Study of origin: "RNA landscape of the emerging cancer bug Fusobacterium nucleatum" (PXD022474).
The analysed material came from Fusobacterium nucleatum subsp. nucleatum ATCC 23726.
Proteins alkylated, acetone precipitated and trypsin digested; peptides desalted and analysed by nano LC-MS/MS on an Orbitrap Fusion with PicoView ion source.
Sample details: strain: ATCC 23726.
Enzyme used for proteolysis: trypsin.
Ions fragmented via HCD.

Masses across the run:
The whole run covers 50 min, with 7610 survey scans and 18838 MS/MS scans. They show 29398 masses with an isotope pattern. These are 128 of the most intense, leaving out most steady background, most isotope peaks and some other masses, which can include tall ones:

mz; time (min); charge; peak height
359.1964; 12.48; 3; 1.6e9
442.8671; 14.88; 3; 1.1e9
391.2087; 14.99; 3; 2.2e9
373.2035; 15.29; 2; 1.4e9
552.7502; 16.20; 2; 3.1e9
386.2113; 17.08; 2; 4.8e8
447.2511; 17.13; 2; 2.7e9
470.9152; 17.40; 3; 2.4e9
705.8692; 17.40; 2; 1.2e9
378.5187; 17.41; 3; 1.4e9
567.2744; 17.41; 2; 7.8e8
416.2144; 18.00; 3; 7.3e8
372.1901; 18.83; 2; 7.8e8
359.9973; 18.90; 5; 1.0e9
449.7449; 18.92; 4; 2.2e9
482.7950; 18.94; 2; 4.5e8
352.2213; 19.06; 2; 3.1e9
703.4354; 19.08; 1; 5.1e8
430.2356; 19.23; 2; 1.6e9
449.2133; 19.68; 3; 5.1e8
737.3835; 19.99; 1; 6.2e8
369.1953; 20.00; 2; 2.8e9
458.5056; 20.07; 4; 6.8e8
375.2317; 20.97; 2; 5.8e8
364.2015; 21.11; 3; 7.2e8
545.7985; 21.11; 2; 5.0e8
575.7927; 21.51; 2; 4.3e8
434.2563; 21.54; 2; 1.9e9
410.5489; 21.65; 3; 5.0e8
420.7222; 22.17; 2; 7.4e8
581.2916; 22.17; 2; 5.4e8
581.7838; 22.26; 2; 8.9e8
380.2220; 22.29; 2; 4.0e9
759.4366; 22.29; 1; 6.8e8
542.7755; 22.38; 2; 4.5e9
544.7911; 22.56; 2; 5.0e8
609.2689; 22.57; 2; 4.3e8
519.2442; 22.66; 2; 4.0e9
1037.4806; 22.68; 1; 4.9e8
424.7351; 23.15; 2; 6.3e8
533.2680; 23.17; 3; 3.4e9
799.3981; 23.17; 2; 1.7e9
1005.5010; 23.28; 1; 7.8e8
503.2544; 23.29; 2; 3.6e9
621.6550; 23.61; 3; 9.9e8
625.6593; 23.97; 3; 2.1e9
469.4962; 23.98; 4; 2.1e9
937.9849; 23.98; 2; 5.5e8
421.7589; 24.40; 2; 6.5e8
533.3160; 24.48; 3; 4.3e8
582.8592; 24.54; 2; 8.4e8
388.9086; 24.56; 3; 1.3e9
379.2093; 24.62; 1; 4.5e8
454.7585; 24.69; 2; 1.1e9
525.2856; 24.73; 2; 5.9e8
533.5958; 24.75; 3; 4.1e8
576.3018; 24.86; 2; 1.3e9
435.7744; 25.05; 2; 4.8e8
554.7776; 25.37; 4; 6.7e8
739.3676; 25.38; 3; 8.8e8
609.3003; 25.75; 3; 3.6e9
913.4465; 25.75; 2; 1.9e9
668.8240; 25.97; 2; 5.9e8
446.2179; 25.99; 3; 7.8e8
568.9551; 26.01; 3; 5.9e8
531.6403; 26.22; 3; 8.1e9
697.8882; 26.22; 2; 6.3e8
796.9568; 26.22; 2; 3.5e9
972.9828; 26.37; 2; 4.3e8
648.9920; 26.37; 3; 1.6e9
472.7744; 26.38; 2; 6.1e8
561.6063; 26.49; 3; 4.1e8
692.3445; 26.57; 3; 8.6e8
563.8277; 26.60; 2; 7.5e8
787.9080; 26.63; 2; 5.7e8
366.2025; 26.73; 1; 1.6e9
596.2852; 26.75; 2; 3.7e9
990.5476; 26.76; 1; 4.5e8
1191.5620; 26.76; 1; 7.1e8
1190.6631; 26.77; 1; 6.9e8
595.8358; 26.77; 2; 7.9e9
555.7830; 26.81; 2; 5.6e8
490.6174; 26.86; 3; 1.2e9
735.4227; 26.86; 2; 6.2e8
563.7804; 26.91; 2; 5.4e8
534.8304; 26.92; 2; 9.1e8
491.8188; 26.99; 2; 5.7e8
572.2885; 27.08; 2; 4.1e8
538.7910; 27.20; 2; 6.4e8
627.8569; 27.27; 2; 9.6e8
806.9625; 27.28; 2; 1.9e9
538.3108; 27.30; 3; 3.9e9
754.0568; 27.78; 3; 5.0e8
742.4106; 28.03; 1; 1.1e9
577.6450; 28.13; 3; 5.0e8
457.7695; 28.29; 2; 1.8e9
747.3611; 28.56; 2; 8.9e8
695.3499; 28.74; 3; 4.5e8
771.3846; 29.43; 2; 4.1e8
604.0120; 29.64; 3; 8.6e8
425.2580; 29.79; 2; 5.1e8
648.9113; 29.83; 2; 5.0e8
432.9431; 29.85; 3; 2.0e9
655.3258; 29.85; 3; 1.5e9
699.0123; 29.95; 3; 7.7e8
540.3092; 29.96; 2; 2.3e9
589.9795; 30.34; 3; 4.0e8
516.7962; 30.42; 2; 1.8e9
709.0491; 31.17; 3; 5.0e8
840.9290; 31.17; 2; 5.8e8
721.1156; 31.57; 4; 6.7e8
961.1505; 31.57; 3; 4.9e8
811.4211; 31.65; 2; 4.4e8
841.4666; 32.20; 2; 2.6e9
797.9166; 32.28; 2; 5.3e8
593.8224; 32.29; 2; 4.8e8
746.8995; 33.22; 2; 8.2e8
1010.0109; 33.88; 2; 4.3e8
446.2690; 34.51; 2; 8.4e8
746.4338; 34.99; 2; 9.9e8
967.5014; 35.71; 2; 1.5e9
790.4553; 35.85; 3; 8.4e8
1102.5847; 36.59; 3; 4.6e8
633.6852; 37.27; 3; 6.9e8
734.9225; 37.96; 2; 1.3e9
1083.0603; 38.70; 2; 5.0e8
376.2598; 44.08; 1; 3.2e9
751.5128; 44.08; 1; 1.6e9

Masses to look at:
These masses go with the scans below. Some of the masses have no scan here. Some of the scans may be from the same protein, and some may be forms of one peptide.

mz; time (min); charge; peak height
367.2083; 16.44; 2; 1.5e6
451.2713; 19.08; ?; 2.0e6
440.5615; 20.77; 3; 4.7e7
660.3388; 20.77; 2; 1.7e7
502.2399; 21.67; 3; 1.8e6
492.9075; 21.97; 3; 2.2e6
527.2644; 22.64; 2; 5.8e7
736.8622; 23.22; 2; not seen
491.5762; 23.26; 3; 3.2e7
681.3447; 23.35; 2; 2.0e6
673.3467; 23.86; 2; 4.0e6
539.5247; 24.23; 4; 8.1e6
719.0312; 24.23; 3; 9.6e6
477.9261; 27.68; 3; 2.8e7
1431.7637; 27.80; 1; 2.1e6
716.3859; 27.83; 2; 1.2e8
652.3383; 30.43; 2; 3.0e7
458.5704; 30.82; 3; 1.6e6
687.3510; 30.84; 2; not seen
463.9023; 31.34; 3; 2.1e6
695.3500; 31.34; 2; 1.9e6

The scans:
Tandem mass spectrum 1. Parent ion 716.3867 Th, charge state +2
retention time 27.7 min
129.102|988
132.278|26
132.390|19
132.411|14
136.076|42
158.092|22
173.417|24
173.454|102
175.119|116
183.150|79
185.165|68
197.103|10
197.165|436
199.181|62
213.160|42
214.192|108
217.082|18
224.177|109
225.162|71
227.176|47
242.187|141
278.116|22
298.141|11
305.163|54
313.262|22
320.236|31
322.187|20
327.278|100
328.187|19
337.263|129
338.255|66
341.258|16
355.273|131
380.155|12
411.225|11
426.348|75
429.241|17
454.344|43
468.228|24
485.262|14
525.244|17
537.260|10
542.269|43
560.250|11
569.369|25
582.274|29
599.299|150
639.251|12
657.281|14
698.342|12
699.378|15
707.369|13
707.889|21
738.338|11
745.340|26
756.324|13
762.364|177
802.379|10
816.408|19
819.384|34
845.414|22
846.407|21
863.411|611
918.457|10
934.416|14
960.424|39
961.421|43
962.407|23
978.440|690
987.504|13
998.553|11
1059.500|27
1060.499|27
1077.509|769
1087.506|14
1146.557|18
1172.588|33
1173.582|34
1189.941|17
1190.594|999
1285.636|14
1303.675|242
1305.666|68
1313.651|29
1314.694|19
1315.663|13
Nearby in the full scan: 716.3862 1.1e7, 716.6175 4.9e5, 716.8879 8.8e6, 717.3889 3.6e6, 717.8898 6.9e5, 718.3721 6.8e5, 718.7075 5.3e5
Top candidate: KIIVDTYGGYFR (near certain, 99%)
Source protein: a variant or close relative of S-adenosylmethionine synthase (metK, Q8RGE5)
Annotated peaks: 136.076 immonium Y | 158.092 y1-NH3 | 175.119 y1 | 185.165 int IV-CO | 199.181 int II-CO | 213.160 int IV | 214.192 a2 | 217.082 int DT | 224.177 b2-H2O | 225.162 b2-NH3 | 227.176 int II | 242.187 b2 | 278.116 int YGG | 305.163 y2-NH3 | 322.187 y2 | 327.278 a3 | 328.187 int IVD | 337.263 b3-H2O | 355.273 b3 | 426.348 a4 | 429.241 int IVDT | 454.344 b4 | 468.228 y3-NH3 | 525.244 y4-NH3 | 542.269 y4 | 569.369 b5 | 582.274 y5-NH3 | 599.299 y5 | 745.340 y6-NH3 | 762.364 y6 | 863.411 y7 | 960.424 y8-H2O | 961.421 y8-NH3 | 978.440 y8 | 1059.500 y9-H2O | 1060.499 y9-H2O M+1 | 1077.509 y9 | 1172.588 y10-H2O | 1173.582 y10-H2O M+1 | 1190.594 y10 | 1303.675 y11

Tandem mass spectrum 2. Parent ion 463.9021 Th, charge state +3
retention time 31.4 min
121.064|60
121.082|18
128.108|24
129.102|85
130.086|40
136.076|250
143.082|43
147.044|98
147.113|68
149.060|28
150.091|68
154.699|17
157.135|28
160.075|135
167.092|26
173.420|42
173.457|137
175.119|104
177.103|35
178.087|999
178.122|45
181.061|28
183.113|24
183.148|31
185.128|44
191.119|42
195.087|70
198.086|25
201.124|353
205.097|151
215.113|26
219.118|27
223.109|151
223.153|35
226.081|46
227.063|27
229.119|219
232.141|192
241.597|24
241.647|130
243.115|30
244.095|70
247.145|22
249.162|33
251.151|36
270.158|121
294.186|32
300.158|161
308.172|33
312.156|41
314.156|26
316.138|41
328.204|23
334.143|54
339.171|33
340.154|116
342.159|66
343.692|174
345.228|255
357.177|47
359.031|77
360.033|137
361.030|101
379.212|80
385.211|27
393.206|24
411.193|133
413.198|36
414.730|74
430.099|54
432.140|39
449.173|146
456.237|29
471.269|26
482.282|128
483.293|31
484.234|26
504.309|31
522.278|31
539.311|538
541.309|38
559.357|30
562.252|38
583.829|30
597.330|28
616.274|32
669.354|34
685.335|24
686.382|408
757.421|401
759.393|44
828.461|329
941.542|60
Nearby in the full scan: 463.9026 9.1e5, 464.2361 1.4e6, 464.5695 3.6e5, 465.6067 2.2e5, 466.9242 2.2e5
Top candidate: [+42.0106]-YQDLAAFGHIGR (very likely, 90%)
Source protein: S-adenosylmethionine synthase (metK, Q8RGE5)
Annotated peaks: 136.076 immonium Y | 143.082 int AA | 157.135 int LA-CO | 175.119 y1 | 177.103 int FG-CO | 178.087 a1 | 185.128 int LA | 201.124 int DL-CO | 205.097 int FG | 215.113 y2-NH3 | 229.119 int DL | 232.141 y2 | 241.647 y4 2+ | 244.095 int QD | 251.151 int HI | 270.158 y5 2+ | 300.158 int DLA | 308.172 int GHI | 328.204 y3-NH3 | 334.143 b2 | 342.159 int FGH | 343.692 y6 2+ | 345.228 y3 | 357.177 int QDL | 379.212 y7 2+ | 413.198 int AFGH | 414.730 y8 2+ | 432.140 b3-NH3 | 449.173 b3 | 471.269 y9 2+ | 482.282 y4 | 522.278 y5-NH3 | 539.311 y5 | 562.252 b4 | 616.274 b5-NH3 | 669.354 y6-NH3 | 686.382 y6 | 757.421 y7 | 828.461 y8 | 941.542 y9

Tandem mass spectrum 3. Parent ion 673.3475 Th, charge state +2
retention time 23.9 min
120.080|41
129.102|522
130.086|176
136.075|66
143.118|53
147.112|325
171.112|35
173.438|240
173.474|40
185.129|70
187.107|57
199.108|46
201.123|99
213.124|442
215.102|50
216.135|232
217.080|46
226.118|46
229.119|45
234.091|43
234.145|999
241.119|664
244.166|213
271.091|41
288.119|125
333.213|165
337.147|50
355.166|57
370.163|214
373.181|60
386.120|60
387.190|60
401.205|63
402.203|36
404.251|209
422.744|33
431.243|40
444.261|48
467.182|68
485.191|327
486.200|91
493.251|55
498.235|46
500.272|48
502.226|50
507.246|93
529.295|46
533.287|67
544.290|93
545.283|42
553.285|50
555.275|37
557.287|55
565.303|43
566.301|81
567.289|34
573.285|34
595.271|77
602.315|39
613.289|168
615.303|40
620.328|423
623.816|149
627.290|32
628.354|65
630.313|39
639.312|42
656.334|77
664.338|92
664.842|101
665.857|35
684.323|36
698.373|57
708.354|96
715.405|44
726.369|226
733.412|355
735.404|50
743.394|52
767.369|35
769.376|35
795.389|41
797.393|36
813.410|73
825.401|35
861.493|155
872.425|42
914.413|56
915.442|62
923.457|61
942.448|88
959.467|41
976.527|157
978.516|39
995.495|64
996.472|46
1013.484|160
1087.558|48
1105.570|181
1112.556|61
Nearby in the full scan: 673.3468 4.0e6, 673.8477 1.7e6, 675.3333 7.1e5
Top candidate: [+26.0157]-VDEDKISEAVSK (likely, 70%)
Source protein: S-adenosylmethionine synthase (metK, Q8RGE5), if the peptide is right
Annotated peaks: 129.102 y1-H2O | 130.086 y1-NH3 | 143.118 int AV-CO | 147.112 y1 | 171.112 int AV | 187.107 int VS | 201.123 int IS | 213.124 a2 | 216.135 y2-H2O | 234.145 y2 | 241.119 b2 | 288.119 int SEA | 333.213 y3 | 370.163 b3 | 387.190 int SEAV | 401.205 int ISEA | 404.251 y4 | 422.744 y8-NH3 2+ | 467.182 b4-H2O | 485.191 b4 | 498.235 b9-H2O 2+ | 507.246 b9 2+ | 533.287 y5 | 544.290 y10-H2O 2+ | 553.285 y10 2+ | 595.271 b5-H2O | 602.315 y6-H2O | 613.289 b5 | 620.328 y6 | 664.338 prec-H2O 2+ | 664.842 prec-NH3 2+ | 698.373 a6 | 708.354 b6-H2O | 715.405 y7-H2O | 726.369 b6 | 733.412 y7 | 795.389 b7-H2O | 813.410 b7 | 861.493 y8 | 942.448 b8 | 976.527 y9 | 996.472 b9-NH3 | 1013.484 b9 | 1087.558 y10-H2O | 1105.570 y10 | 1112.556 b10

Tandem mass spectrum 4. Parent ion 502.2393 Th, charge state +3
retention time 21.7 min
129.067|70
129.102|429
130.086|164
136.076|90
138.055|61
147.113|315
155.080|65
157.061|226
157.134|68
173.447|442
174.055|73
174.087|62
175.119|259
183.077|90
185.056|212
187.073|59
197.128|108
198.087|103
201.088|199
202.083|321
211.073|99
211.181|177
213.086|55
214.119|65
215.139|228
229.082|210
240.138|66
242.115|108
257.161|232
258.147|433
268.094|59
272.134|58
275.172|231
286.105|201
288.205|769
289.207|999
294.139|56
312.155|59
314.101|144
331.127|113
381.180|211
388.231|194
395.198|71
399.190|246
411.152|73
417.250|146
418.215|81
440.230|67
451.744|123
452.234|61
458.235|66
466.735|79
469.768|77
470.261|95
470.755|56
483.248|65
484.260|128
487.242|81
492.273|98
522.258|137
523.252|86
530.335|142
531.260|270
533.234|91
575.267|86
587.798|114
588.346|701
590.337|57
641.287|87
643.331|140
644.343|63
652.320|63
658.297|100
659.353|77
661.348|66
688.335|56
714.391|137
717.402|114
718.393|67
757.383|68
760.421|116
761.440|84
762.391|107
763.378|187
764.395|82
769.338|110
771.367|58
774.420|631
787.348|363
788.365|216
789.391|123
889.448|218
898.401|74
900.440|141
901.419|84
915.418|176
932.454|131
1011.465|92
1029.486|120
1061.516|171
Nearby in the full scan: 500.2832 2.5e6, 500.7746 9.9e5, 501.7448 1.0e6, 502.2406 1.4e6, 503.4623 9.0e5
Top candidate: SNEIEW[+31.9898]ARPDQK (very likely, 90%)
Source protein: S-adenosylmethionine synthase (metK, Q8RGE5)
Annotated peaks: 129.102 y1-H2O | 130.086 y1-NH3 | 147.113 y1 | 174.087 a2 | 185.056 b2-NH3 | 202.083 b2 | 257.161 y2-H2O | 258.147 y2-NH3 | 275.172 y2 | 314.101 b3-NH3 | 331.127 b3 | 440.230 int ARPD | 466.735 y7 2+ | 522.258 y8-H2O 2+ | 531.260 y8 2+ | 587.798 y9 2+ | 652.320 y10 2+ | 714.391 y6 | 932.454 y7 | 1061.516 y8

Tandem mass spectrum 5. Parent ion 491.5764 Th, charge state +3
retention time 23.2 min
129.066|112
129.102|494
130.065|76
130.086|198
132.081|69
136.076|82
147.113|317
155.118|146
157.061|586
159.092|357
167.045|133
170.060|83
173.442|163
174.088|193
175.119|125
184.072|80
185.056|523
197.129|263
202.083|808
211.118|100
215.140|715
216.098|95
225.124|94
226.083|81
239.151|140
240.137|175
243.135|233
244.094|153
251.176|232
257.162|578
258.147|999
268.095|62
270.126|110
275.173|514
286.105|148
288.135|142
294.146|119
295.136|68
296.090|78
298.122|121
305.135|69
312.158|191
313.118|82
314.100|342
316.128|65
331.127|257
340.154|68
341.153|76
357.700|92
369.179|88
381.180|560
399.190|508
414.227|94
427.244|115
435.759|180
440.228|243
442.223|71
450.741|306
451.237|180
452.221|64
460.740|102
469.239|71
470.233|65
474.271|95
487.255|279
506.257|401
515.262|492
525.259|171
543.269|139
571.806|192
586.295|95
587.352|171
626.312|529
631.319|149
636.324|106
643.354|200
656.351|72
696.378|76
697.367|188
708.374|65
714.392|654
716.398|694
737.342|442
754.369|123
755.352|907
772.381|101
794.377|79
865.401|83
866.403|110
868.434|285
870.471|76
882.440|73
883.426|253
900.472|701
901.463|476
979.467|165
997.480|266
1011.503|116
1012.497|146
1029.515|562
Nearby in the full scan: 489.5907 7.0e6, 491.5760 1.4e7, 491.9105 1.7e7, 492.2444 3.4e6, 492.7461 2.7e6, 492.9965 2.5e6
Compared with scan 4, this peptide measures about 31.99 Da lighter. The peaks in common include scan 4's b2, b3, y1, y2 and y6. Moved by the same mass, divided by the ion's charge: scan 4's y7 to 900.472, y7 2+ to 450.741, y8 to 1029.515, y8 2+ to 515.262, y9 2+ to 571.806.
Top candidate: SNEIEWARPDQK (near certain, 99%)
Source protein: S-adenosylmethionine synthase (metK, Q8RGE5)
Annotated peaks: 129.102 y1-H2O | 130.086 y1-NH3 | 147.113 y1 | 159.092 immonium W | 174.088 a2 | 184.072 b2-H2O | 185.056 b2-NH3 | 202.083 b2 | 215.140 int EI-CO | 216.098 int NE-CO | 225.124 int EI-H2O | 226.083 int NE-H2O | 243.135 int EI | 244.094 int NE | 257.162 y2-H2O | 258.147 y2-NH3 | 275.173 y2 | 288.135 int EW-CO | 298.122 int EW-H2O | 313.118 b3-H2O | 314.100 b3-NH3 | 316.128 int EW | 331.127 b3 | 357.700 y6 2+ | 414.227 int WAR | 440.228 int ARPD | 442.223 y7-NH3 2+ | 450.741 y7 2+ | 469.239 y4-H2O | 487.255 y4 | 506.257 y8-H2O 2+ | 515.262 y8 2+ | 543.269 int EWAR | 571.806 y9 2+ | 636.324 y10 2+ | 643.354 y5 | 696.378 y6-H2O | 697.367 y6-NH3 | 714.392 y6 | 900.472 y7 | 1011.503 y8-H2O | 1012.497 y8-NH3 | 1029.515 y8

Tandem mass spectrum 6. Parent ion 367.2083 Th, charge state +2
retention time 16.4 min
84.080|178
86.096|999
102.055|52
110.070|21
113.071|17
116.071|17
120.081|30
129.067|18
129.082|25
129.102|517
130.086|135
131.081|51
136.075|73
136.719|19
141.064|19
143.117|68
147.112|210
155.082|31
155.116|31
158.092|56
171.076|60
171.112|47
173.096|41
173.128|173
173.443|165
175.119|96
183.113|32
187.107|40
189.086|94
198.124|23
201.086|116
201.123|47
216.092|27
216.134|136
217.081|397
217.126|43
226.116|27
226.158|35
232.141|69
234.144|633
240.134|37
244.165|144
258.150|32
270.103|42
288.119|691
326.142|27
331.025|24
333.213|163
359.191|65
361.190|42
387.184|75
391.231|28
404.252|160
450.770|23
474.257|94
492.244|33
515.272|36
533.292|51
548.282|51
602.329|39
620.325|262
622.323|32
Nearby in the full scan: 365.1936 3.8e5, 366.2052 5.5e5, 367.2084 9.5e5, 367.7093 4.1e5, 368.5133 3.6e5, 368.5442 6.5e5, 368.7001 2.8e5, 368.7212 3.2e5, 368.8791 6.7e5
Top candidate: ISEAVSK (very likely, 95%)
Source protein: S-adenosylmethionine synthase (metK, Q8RGE5)
Annotated peaks: 84.080 immonium K-NH3 | 86.096 immonium L/I | 102.055 immonium E | 129.102 y1-H2O | 130.086 y1-NH3 | 143.117 int AV-CO | 147.112 y1 | 171.112 int AV | 173.128 a2 | 183.113 b2-H2O | 187.107 int VS | 189.086 int SE-CO | 201.086 int EA | 201.123 b2 | 216.134 y2-H2O | 217.081 int SE | 234.144 y2 | 288.119 int SEA | 333.213 y3 | 387.184 int SEAV | 404.252 y4 | 533.292 y5 | 620.325 y6

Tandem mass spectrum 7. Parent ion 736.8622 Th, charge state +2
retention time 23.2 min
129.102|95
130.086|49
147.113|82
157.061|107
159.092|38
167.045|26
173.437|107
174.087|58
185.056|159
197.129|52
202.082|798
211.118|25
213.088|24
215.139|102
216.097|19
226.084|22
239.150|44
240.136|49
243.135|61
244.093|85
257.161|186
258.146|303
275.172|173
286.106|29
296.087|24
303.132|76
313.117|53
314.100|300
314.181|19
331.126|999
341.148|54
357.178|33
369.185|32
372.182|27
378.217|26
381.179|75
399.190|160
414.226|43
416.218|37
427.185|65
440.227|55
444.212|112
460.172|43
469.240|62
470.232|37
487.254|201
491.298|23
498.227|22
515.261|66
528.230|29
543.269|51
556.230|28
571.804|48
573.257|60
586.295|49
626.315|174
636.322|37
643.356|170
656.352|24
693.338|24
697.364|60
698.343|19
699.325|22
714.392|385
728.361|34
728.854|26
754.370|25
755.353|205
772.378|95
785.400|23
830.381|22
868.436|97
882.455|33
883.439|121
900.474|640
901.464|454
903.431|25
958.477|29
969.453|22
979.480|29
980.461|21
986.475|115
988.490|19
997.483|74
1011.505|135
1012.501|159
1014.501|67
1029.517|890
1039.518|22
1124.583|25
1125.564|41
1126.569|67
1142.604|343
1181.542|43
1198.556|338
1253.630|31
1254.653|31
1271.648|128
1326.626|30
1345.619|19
Same neutral mass as scan 5, in a different charge state and at about the same time. Recurring here: scan 5's y4, y5, y6, y7, y8, y8 2+, y9 2+ and y10 2+.
Top candidate: SNEIEWARPDQK (near certain, 99%)
Source protein: S-adenosylmethionine synthase (metK, Q8RGE5)
Annotated peaks: 129.102 y1-H2O | 130.086 y1-NH3 | 147.113 y1 | 159.092 immonium W | 174.087 a2 | 185.056 b2-NH3 | 202.082 b2 | 213.088 int PD | 215.139 int EI-CO | 216.097 int NE-CO | 226.084 int NE-H2O | 243.135 int EI | 244.093 int NE | 257.161 y2-H2O | 258.146 y2-NH3 | 275.172 y2 | 303.132 a3 | 313.117 b3-H2O | 314.100 b3-NH3 | 331.126 b3 | 341.148 int PDQ | 357.178 int NEI | 372.182 int EIE | 414.226 int WAR | 416.218 a4 | 427.185 b4-NH3 | 440.227 int ARPD | 444.212 b4 | 469.240 y4-H2O | 470.232 y4-NH3 | 487.254 y4 | 515.261 y8 2+ | 543.269 int EWAR | 556.230 b5-NH3 | 571.804 y9 2+ | 573.257 b5 | 636.322 y10 2+ | 643.356 y5 | 697.364 y6-NH3 | 714.392 y6 | 830.381 b7 | 882.455 y7-H2O | 883.439 y7-NH3 | 900.474 y7 | 958.477 a8 | 969.453 b8-NH3 | 986.475 b8 | 1011.505 y8-H2O | 1012.501 y8-NH3 | 1029.517 y8 | 1124.583 y9-H2O | 1125.564 y9-NH3 | 1142.604 y9 | 1181.542 b10-NH3 | 1198.556 b10 | 1253.630 y10-H2O | 1271.648 y10 | 1326.626 b11

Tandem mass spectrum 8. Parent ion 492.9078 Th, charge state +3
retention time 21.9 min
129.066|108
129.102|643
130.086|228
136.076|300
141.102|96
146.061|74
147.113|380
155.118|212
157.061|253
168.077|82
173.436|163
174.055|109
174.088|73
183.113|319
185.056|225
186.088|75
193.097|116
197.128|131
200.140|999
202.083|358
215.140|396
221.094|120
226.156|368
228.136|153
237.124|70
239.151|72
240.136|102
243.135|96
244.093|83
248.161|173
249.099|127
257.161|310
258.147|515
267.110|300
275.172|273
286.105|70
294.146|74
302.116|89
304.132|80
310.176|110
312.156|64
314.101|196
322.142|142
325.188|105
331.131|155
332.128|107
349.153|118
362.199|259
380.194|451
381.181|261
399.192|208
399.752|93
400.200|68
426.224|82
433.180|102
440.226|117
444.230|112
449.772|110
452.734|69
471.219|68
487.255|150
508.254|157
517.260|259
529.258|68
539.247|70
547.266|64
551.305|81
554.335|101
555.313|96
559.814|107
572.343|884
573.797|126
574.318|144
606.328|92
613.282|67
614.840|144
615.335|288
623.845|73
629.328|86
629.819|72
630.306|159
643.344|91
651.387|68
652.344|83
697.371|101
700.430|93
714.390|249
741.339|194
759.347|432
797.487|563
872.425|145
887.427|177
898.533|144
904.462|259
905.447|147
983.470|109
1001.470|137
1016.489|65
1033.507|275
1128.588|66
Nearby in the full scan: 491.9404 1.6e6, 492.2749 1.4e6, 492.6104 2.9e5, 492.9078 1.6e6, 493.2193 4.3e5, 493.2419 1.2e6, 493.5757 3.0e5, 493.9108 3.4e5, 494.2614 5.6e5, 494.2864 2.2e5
Against scan 7, this peptide measures about 3.99 Da heavier. Shared peaks include that scan's b2, b3, y1, y2, y4, y5 and y6. Moved by the same mass, divided by the ion's charge: scan 7's y7 to 904.462, y8 to 1033.507, y8 2+ to 517.260, y9 2+ to 573.797.
Top candidate: SNEIEW[+3.9949]ARPDQK (very likely, 90%)
Source protein: S-adenosylmethionine synthase (metK, Q8RGE5)
Annotated peaks: 129.102 y1-H2O | 130.086 y1-NH3 | 147.113 y1 | 174.088 a2 | 185.056 b2-NH3 | 202.083 b2 | 257.161 y2-H2O | 258.147 y2-NH3 | 275.172 y2 | 314.101 b3-NH3 | 331.131 b3 | 440.226 int ARPD | 444.230 y7-NH3 2+ | 452.734 y7 2+ | 487.255 y4 | 508.254 y8-H2O 2+ | 517.260 y8 2+ | 547.266 int EW[+3.9949]AR | 573.797 y9 2+ | 643.344 y5 | 697.371 y6-NH3 | 714.390 y6 | 887.427 y7-NH3 | 904.462 y7 | 1016.489 y8-NH3 | 1033.507 y8 | 1128.588 y9-H2O

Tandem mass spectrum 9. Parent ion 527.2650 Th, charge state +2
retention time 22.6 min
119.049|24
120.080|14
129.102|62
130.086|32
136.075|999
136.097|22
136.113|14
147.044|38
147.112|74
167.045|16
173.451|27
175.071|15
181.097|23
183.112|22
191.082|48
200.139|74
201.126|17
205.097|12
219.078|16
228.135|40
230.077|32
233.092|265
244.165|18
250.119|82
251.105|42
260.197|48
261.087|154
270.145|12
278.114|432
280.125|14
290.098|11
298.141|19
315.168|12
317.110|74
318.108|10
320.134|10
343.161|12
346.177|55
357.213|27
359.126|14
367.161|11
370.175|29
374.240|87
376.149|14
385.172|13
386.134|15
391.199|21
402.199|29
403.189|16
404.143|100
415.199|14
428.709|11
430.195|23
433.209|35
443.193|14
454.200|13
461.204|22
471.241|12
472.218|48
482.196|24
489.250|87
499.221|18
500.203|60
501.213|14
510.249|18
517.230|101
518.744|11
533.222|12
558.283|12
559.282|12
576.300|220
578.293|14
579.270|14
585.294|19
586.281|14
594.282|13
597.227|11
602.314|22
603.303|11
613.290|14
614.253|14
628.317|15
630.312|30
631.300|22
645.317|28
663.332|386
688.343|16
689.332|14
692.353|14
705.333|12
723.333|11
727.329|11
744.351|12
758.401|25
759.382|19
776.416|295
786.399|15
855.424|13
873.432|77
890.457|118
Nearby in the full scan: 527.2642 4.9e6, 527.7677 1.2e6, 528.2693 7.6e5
Top candidate: YNLSSDNIK (near certain, 99%)
Source protein: S-adenosylmethionine synthase (metK, Q8RGE5)
Annotated peaks: 129.102 y1-H2O | 130.086 y1-NH3 | 136.075 immonium Y | 147.112 y1 | 175.071 int SS | 200.139 int NL-CO | 228.135 int NL | 230.077 int DN | 250.119 a2 | 260.197 y2 | 261.087 b2-NH3 | 278.114 b2 | 290.098 int SSD | 315.168 int NLS | 317.110 int SDN | 343.161 int DNI | 357.213 y3-NH3 | 374.240 y3 | 391.199 b3 | 402.199 int NLSS | 404.143 int SSDN | 430.195 int SDNI | 461.204 b4-NH3 | 576.300 y5 | 645.317 y6-H2O | 663.332 y6 | 758.401 y7-H2O | 759.382 y7-NH3 | 776.416 y7 | 873.432 y8-NH3 | 890.457 y8

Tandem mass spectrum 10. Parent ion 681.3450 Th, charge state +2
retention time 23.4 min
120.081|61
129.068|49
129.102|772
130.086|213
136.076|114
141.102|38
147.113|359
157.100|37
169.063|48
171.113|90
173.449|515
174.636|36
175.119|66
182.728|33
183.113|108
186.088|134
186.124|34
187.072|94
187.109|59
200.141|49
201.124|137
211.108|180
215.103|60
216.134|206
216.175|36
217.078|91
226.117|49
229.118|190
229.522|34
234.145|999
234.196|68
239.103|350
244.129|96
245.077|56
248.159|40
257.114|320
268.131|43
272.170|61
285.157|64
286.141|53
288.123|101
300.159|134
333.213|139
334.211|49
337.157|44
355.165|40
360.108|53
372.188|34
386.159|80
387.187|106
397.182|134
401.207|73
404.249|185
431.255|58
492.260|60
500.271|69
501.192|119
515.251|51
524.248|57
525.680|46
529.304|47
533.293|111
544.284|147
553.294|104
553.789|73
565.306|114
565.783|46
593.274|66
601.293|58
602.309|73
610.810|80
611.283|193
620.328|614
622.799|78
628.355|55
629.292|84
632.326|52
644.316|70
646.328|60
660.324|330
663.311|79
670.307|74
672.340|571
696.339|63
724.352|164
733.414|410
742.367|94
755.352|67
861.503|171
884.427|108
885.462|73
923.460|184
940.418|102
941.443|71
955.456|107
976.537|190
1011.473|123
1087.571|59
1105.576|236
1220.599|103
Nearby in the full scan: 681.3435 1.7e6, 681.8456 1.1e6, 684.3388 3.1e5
Compared with scan 6, the neutral mass is about 628.27 Da heavier. Shared peaks include scan 6's y1, y2, y3, y4, y5 and y6.
Top candidate: [+42.0106]-VDEDKISEAVSK (very likely, 90%)
Source protein: S-adenosylmethionine synthase (metK, Q8RGE5)
Annotated peaks: 129.102 y1-H2O | 130.086 y1-NH3 | 147.113 y1 | 171.113 int AV | 183.113 int IS-H2O | 187.109 int VS | 201.124 int IS | 216.134 y2-H2O | 229.118 a2 | 234.145 y2 | 239.103 b2-H2O | 244.129 int DK | 245.077 int DE | 257.114 b2 | 333.213 y3 | 386.159 b3 | 387.187 int SEAV | 401.207 int ISEA | 404.249 y4 | 431.255 y8 2+ | 501.192 b4 | 533.293 y5 | 544.284 y10-H2O 2+ | 553.294 y10 2+ | 602.309 y6-H2O | 610.810 y11 2+ | 620.328 y6 | 672.340 prec-H2O 2+ | 724.352 b6-H2O | 733.414 y7 | 742.367 b6 | 861.503 y8 | 940.418 b8-H2O | 976.537 y9 | 1011.473 b9-H2O | 1087.571 y10-H2O | 1105.576 y10 | 1220.599 y11

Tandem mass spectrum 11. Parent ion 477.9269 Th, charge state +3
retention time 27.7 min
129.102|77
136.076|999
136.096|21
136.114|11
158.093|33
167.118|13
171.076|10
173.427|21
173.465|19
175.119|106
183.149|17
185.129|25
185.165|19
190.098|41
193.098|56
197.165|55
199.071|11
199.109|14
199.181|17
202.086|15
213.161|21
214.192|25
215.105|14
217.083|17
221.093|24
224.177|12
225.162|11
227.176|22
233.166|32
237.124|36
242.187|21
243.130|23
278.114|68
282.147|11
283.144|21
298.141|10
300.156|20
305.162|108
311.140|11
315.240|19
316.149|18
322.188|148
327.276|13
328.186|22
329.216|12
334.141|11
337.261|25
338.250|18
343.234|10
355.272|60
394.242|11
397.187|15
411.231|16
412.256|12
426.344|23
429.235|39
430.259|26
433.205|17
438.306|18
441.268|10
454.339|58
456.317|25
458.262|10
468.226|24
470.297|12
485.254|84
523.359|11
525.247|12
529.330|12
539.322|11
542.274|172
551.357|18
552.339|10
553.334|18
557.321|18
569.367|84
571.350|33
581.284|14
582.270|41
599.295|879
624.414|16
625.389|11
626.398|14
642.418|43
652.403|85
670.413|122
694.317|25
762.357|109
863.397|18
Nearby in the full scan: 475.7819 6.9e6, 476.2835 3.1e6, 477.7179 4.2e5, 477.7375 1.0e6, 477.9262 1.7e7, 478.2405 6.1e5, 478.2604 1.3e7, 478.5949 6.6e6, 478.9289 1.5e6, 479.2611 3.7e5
Same neutral mass as scan 1, at another charge and at about the same time. Shared peaks include scan 1's b3, b4, b5, y1, y2, y4, y5 and y6.
Top candidate: KIIVDTYGGYFR (near certain, 99%)
Source protein: a variant or close relative of S-adenosylmethionine synthase (metK, Q8RGE5)
Annotated peaks: 136.076 immonium Y | 158.093 y1-NH3 | 175.119 y1 | 185.165 int IV-CO | 193.098 int YG-CO | 199.071 int DT-H2O | 199.181 int II-CO | 213.161 int IV | 214.192 a2 | 215.105 int VD | 217.083 int DT | 221.093 int YG | 224.177 b2-H2O | 225.162 b2-NH3 | 227.176 int II | 242.187 b2 | 243.130 y3 2+ | 278.114 int YGG | 283.144 int YF-CO | 298.141 int VDT-H2O | 305.162 y2-NH3 | 311.140 int YF | 316.149 int VDT | 322.188 y2 | 327.276 a3 | 328.186 int IVD | 337.261 b3-H2O | 355.272 b3 | 426.344 a4 | 429.235 int IVDT | 454.339 b4 | 468.226 y3-NH3 | 485.254 y3 | 525.247 y4-NH3 | 542.274 y4 | 551.357 b5-H2O | 552.339 b5-NH3 | 569.367 b5 | 582.270 y5-NH3 | 599.295 y5 | 642.418 a6 | 652.403 b6-H2O | 670.413 b6 | 762.357 y6

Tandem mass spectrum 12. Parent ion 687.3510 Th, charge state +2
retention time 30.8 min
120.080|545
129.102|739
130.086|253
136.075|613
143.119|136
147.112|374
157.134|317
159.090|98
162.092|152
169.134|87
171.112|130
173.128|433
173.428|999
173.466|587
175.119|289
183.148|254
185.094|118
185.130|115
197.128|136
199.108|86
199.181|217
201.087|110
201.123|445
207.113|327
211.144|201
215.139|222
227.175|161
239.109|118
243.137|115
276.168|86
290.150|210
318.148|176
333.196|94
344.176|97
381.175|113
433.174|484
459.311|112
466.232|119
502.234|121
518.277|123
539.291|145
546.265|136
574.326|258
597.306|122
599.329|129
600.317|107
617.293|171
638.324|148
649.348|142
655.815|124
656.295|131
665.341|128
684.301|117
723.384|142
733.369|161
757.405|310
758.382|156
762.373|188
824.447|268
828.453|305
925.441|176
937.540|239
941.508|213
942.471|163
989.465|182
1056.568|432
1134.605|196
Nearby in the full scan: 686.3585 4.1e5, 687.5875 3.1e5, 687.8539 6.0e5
Top candidate: unknown

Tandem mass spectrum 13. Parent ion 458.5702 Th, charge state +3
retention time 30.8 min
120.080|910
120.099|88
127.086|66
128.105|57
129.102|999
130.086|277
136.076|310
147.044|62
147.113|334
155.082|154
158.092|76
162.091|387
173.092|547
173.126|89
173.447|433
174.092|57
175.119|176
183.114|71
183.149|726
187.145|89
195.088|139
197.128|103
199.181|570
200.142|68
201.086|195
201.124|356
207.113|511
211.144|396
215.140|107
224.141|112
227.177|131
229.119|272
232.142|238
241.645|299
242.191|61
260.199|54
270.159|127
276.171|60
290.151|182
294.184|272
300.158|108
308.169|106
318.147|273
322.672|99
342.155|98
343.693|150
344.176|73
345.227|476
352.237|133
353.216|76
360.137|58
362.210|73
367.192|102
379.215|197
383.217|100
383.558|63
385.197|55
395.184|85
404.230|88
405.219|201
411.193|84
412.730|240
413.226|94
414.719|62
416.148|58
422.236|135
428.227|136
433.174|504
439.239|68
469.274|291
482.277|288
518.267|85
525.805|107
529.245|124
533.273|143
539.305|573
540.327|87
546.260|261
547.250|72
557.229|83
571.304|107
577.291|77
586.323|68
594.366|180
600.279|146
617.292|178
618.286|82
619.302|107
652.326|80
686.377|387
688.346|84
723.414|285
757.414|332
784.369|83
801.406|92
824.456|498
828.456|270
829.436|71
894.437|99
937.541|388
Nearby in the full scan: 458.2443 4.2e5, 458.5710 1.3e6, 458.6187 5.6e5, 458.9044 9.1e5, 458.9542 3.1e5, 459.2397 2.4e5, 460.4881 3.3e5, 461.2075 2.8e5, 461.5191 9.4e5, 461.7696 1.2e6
Compared with scan 2, the neutral mass is about 16.00 Da lighter. Shared peaks include scan 2's y4 2+, y5, y5 2+, y6, y6 2+, y7, y7 2+ and y8. Moved by the same mass: scan 2's b2 to 318.147, b3 to 433.174, b4 to 546.260.
Top candidate: [+26.0157]-YQDLAAFGHIGR (likely, 80%)
Source protein: S-adenosylmethionine synthase (metK, Q8RGE5), if the peptide is right
Annotated peaks: 120.080 immonium F | 136.076 immonium Y | 158.092 y1-NH3 | 162.091 a1 | 175.119 y1 | 232.142 y2 | 241.645 y4 2+ | 270.159 y5 2+ | 290.151 a2 | 300.158 int DLA | 318.147 b2 | 342.155 int FGH | 343.693 y6 2+ | 345.227 y3 | 379.215 y7 2+ | 416.148 b3-NH3 | 433.174 b3 | 482.277 y4 | 518.267 a4 | 539.305 y5 | 546.260 b4 | 600.279 b5-NH3 | 617.292 b5 | 686.377 y6 | 688.346 b6 | 757.414 y7 | 828.456 y8

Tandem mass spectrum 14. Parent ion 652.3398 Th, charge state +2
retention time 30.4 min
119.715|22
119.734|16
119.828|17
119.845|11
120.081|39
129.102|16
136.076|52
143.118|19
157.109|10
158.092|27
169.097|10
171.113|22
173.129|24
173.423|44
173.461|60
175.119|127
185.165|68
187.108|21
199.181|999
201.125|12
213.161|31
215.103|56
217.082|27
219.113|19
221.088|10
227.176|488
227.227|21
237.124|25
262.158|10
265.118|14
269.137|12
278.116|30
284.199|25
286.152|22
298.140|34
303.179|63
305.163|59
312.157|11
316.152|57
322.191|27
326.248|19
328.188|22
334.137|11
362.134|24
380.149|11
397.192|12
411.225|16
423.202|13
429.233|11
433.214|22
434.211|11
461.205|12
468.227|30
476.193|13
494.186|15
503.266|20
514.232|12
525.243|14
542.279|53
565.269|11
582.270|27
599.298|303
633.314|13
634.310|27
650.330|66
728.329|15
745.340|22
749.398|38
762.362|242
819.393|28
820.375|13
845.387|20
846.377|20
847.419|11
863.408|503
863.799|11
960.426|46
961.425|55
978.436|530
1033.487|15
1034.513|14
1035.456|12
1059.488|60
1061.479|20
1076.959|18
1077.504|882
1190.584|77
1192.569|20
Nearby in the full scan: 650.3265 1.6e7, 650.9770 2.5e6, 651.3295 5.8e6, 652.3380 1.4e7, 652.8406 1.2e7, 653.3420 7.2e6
Relative to scan 1, this peptide measures about 128.09 Da lighter. The peaks in common include that scan's y2, y4, y5, y6, y7, y8, y9 and y10. Shifted by that mass: scan 1's b3 to 227.176 (b2 here), b4 to 326.248 (b3 here).
Top candidate: IIVDTYGGYFR (near certain, 99%)
Source protein: a variant or close relative of S-adenosylmethionine synthase (metK, Q8RGE5)
Annotated peaks: 120.081 immonium F | 136.076 immonium Y | 157.109 y1-H2O | 158.092 y1-NH3 | 175.119 y1 | 185.165 int IV-CO | 187.108 int VD-CO | 199.181 a2 | 213.161 int IV | 215.103 int VD | 217.082 int DT | 227.176 b2 | 237.124 int TY-CO | 265.118 int TY | 278.116 int YGG | 298.140 int VDT-H2O | 305.163 y2-NH3 | 316.152 int VDT | 322.191 y2 | 326.248 b3 | 328.188 int IVD | 362.134 int DTY-H2O | 380.149 int DTY | 423.202 y7-H2O 2+ | 429.233 int IVDT | 468.227 y3-NH3 | 525.243 y4-NH3 | 542.279 y4 | 582.270 y5-NH3 | 599.298 y5 | 745.340 y6-NH3 | 762.362 y6 | 846.377 y7-NH3 | 863.408 y7 | 960.426 y8-H2O | 961.425 y8-H2O M+1 | 978.436 y8 | 1059.488 y9-H2O | 1077.504 y9 | 1190.584 y10

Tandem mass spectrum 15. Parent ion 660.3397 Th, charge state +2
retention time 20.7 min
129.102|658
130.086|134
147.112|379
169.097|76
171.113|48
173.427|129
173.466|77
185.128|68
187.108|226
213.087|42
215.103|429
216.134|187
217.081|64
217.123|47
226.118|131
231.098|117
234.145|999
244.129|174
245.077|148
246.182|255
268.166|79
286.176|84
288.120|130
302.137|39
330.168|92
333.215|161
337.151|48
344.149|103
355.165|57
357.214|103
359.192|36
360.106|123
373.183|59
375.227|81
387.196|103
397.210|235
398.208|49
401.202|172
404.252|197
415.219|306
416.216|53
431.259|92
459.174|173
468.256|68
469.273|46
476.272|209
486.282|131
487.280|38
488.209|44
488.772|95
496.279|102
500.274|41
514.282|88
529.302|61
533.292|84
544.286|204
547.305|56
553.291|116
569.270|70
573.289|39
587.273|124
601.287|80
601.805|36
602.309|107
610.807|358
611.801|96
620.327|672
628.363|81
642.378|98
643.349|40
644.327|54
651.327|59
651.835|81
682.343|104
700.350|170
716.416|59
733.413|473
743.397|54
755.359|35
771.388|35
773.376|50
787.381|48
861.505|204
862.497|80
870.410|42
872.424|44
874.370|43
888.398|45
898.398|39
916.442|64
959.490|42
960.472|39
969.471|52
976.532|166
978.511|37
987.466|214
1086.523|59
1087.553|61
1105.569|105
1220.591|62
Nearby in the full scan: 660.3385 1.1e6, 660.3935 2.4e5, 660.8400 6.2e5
Relative to scan 10, this peptide measures about 42.01 Da lighter. The peaks in common include scan 10's y7, y8, y8 2+, y9, y10, y10 2+, y11 and y11 2+. Moved by the same mass: that scan's b2 to 215.103, b3 to 344.149, b4 to 459.174, b6 to 700.350.
Top candidate: VDEDKISEAVSK (near certain, 99%)
Source protein: S-adenosylmethionine synthase (metK, Q8RGE5)
Annotated peaks: 129.102 y1-H2O | 130.086 y1-NH3 | 147.112 y1 | 171.113 int AV | 187.108 a2 | 215.103 b2 | 216.134 y2-H2O | 217.081 int SE | 234.145 y2 | 244.129 int DK | 245.077 int DE | 288.120 int SEA | 330.168 int ISE | 333.215 y3 | 344.149 b3 | 357.214 int DKI | 360.106 int DED | 401.202 int ISEA | 404.252 y4 | 431.259 y8 2+ | 459.174 b4 | 488.772 y9 2+ | 533.292 y5 | 544.286 y10-H2O 2+ | 553.291 y10 2+ | 587.273 b5 | 601.805 y11-H2O 2+ | 602.309 y6-H2O | 610.807 y11 2+ | 620.327 y6 | 651.327 prec-H2O 2+ | 651.835 prec-NH3 2+ | 682.343 b6-H2O | 700.350 b6 | 733.413 y7 | 787.381 b7 | 861.505 y8 | 898.398 b8-H2O | 916.442 b8 | 959.490 y9-NH3 | 969.471 b9-H2O | 976.532 y9 | 987.466 b9 | 1086.523 b10 | 1087.553 y10-H2O | 1105.569 y10 | 1220.591 y11

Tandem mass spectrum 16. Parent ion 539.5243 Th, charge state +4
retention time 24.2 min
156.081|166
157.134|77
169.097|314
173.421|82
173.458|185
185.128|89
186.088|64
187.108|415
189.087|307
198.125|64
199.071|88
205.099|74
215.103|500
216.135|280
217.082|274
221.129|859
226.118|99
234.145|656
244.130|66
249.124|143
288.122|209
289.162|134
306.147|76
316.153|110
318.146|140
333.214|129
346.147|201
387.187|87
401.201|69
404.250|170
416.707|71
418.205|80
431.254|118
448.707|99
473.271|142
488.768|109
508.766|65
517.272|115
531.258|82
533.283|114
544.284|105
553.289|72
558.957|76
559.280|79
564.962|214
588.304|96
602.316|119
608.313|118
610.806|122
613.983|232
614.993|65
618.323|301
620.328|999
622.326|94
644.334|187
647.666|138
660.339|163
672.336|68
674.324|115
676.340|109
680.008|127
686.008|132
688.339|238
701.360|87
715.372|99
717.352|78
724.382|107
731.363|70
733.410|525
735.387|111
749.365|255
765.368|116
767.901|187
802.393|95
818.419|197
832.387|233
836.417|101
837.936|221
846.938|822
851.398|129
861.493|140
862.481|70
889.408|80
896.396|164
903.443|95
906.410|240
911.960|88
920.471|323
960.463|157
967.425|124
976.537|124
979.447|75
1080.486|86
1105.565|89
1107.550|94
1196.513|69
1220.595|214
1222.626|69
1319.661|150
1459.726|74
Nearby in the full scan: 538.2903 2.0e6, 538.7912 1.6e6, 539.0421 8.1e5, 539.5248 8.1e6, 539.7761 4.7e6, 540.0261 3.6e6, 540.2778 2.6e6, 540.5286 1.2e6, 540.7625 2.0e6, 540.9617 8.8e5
Against scan 15, the neutral mass is about 835.40 Da heavier. The peaks in common include that scan's y8, y8 2+, y9, y9 2+, y10, y10 2+, y11 and y11 2+.
Top candidate: VDTFGTSKVDEDKISEAVSK (near certain, 99%)
Source protein: S-adenosylmethionine synthase (metK, Q8RGE5)
Annotated peaks: 187.108 a2 | 189.087 int TS | 199.071 int DT-H2O | 205.099 int FG | 215.103 b2 | 216.135 y2-H2O | 217.082 int DT | 221.129 int TF-CO | 234.145 y2 | 244.130 int DK | 249.124 int TF | 306.147 int TFG | 316.153 b3 | 333.214 y3 | 387.187 int SEAV | 401.201 int ISEA | 404.250 y4 | 431.254 y8 2+ | 488.768 y9 2+ | 533.283 y5 | 544.284 y10-H2O 2+ | 553.289 y10 2+ | 564.962 y16 3+ | 602.316 y6-H2O | 610.806 y11 2+ | 613.983 y17 3+ | 620.328 y6 | 647.666 y18 3+ | 660.339 y12 2+ | 686.008 y19 3+ | 715.372 y13-H2O 2+ | 724.382 y13 2+ | 733.410 y7 | 767.901 y14 2+ | 818.419 y15 2+ | 836.417 b8 | 837.936 y16-H2O 2+ | 846.938 y16 2+ | 861.493 y8 | 911.960 y17-NH3 2+ | 920.471 y17 2+ | 976.537 y9 | 1105.565 y10 | 1220.595 y11 | 1319.661 y12

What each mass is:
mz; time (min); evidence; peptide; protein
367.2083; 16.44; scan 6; ISEAVSK; metK
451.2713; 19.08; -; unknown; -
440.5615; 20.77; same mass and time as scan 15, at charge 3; VDEDKISEAVSK; metK
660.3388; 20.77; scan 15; VDEDKISEAVSK; metK
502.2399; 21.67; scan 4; SNEIEW[+31.9898]ARPDQK; metK
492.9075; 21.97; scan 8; SNEIEW[+3.9949]ARPDQK; metK
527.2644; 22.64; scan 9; YNLSSDNIK; metK
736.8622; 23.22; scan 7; SNEIEWARPDQK; metK
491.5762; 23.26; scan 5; SNEIEWARPDQK; metK
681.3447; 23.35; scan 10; [+42.0106]-VDEDKISEAVSK; metK
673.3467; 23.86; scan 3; [+26.0157]-VDEDKISEAVSK (uncertain); metK, if the peptide is right
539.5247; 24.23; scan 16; VDTFGTSKVDEDKISEAVSK; metK
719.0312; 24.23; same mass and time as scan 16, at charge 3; VDTFGTSKVDEDKISEAVSK; metK
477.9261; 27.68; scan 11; KIIVDTYGGYFR; a variant or close relative of metK
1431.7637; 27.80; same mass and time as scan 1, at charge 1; KIIVDTYGGYFR; a variant or close relative of metK
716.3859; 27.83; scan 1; KIIVDTYGGYFR; a variant or close relative of metK
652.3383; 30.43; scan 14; IIVDTYGGYFR; a variant or close relative of metK
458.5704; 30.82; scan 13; [+26.0157]-YQDLAAFGHIGR (uncertain); metK, if the peptide is right
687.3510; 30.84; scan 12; unknown; -
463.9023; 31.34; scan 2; [+42.0106]-YQDLAAFGHIGR; metK
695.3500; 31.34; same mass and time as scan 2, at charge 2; [+42.0106]-YQDLAAFGHIGR; metK

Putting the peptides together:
- Scans 1, 2, 4, 5, 6, 7, 8, 9, 10, 11, 14, 15 and 16: 8 peptides of S-adenosylmethionine synthase (metK, Q8RGE5) or of its close relatives. Scans 3 and 13 may belong here too.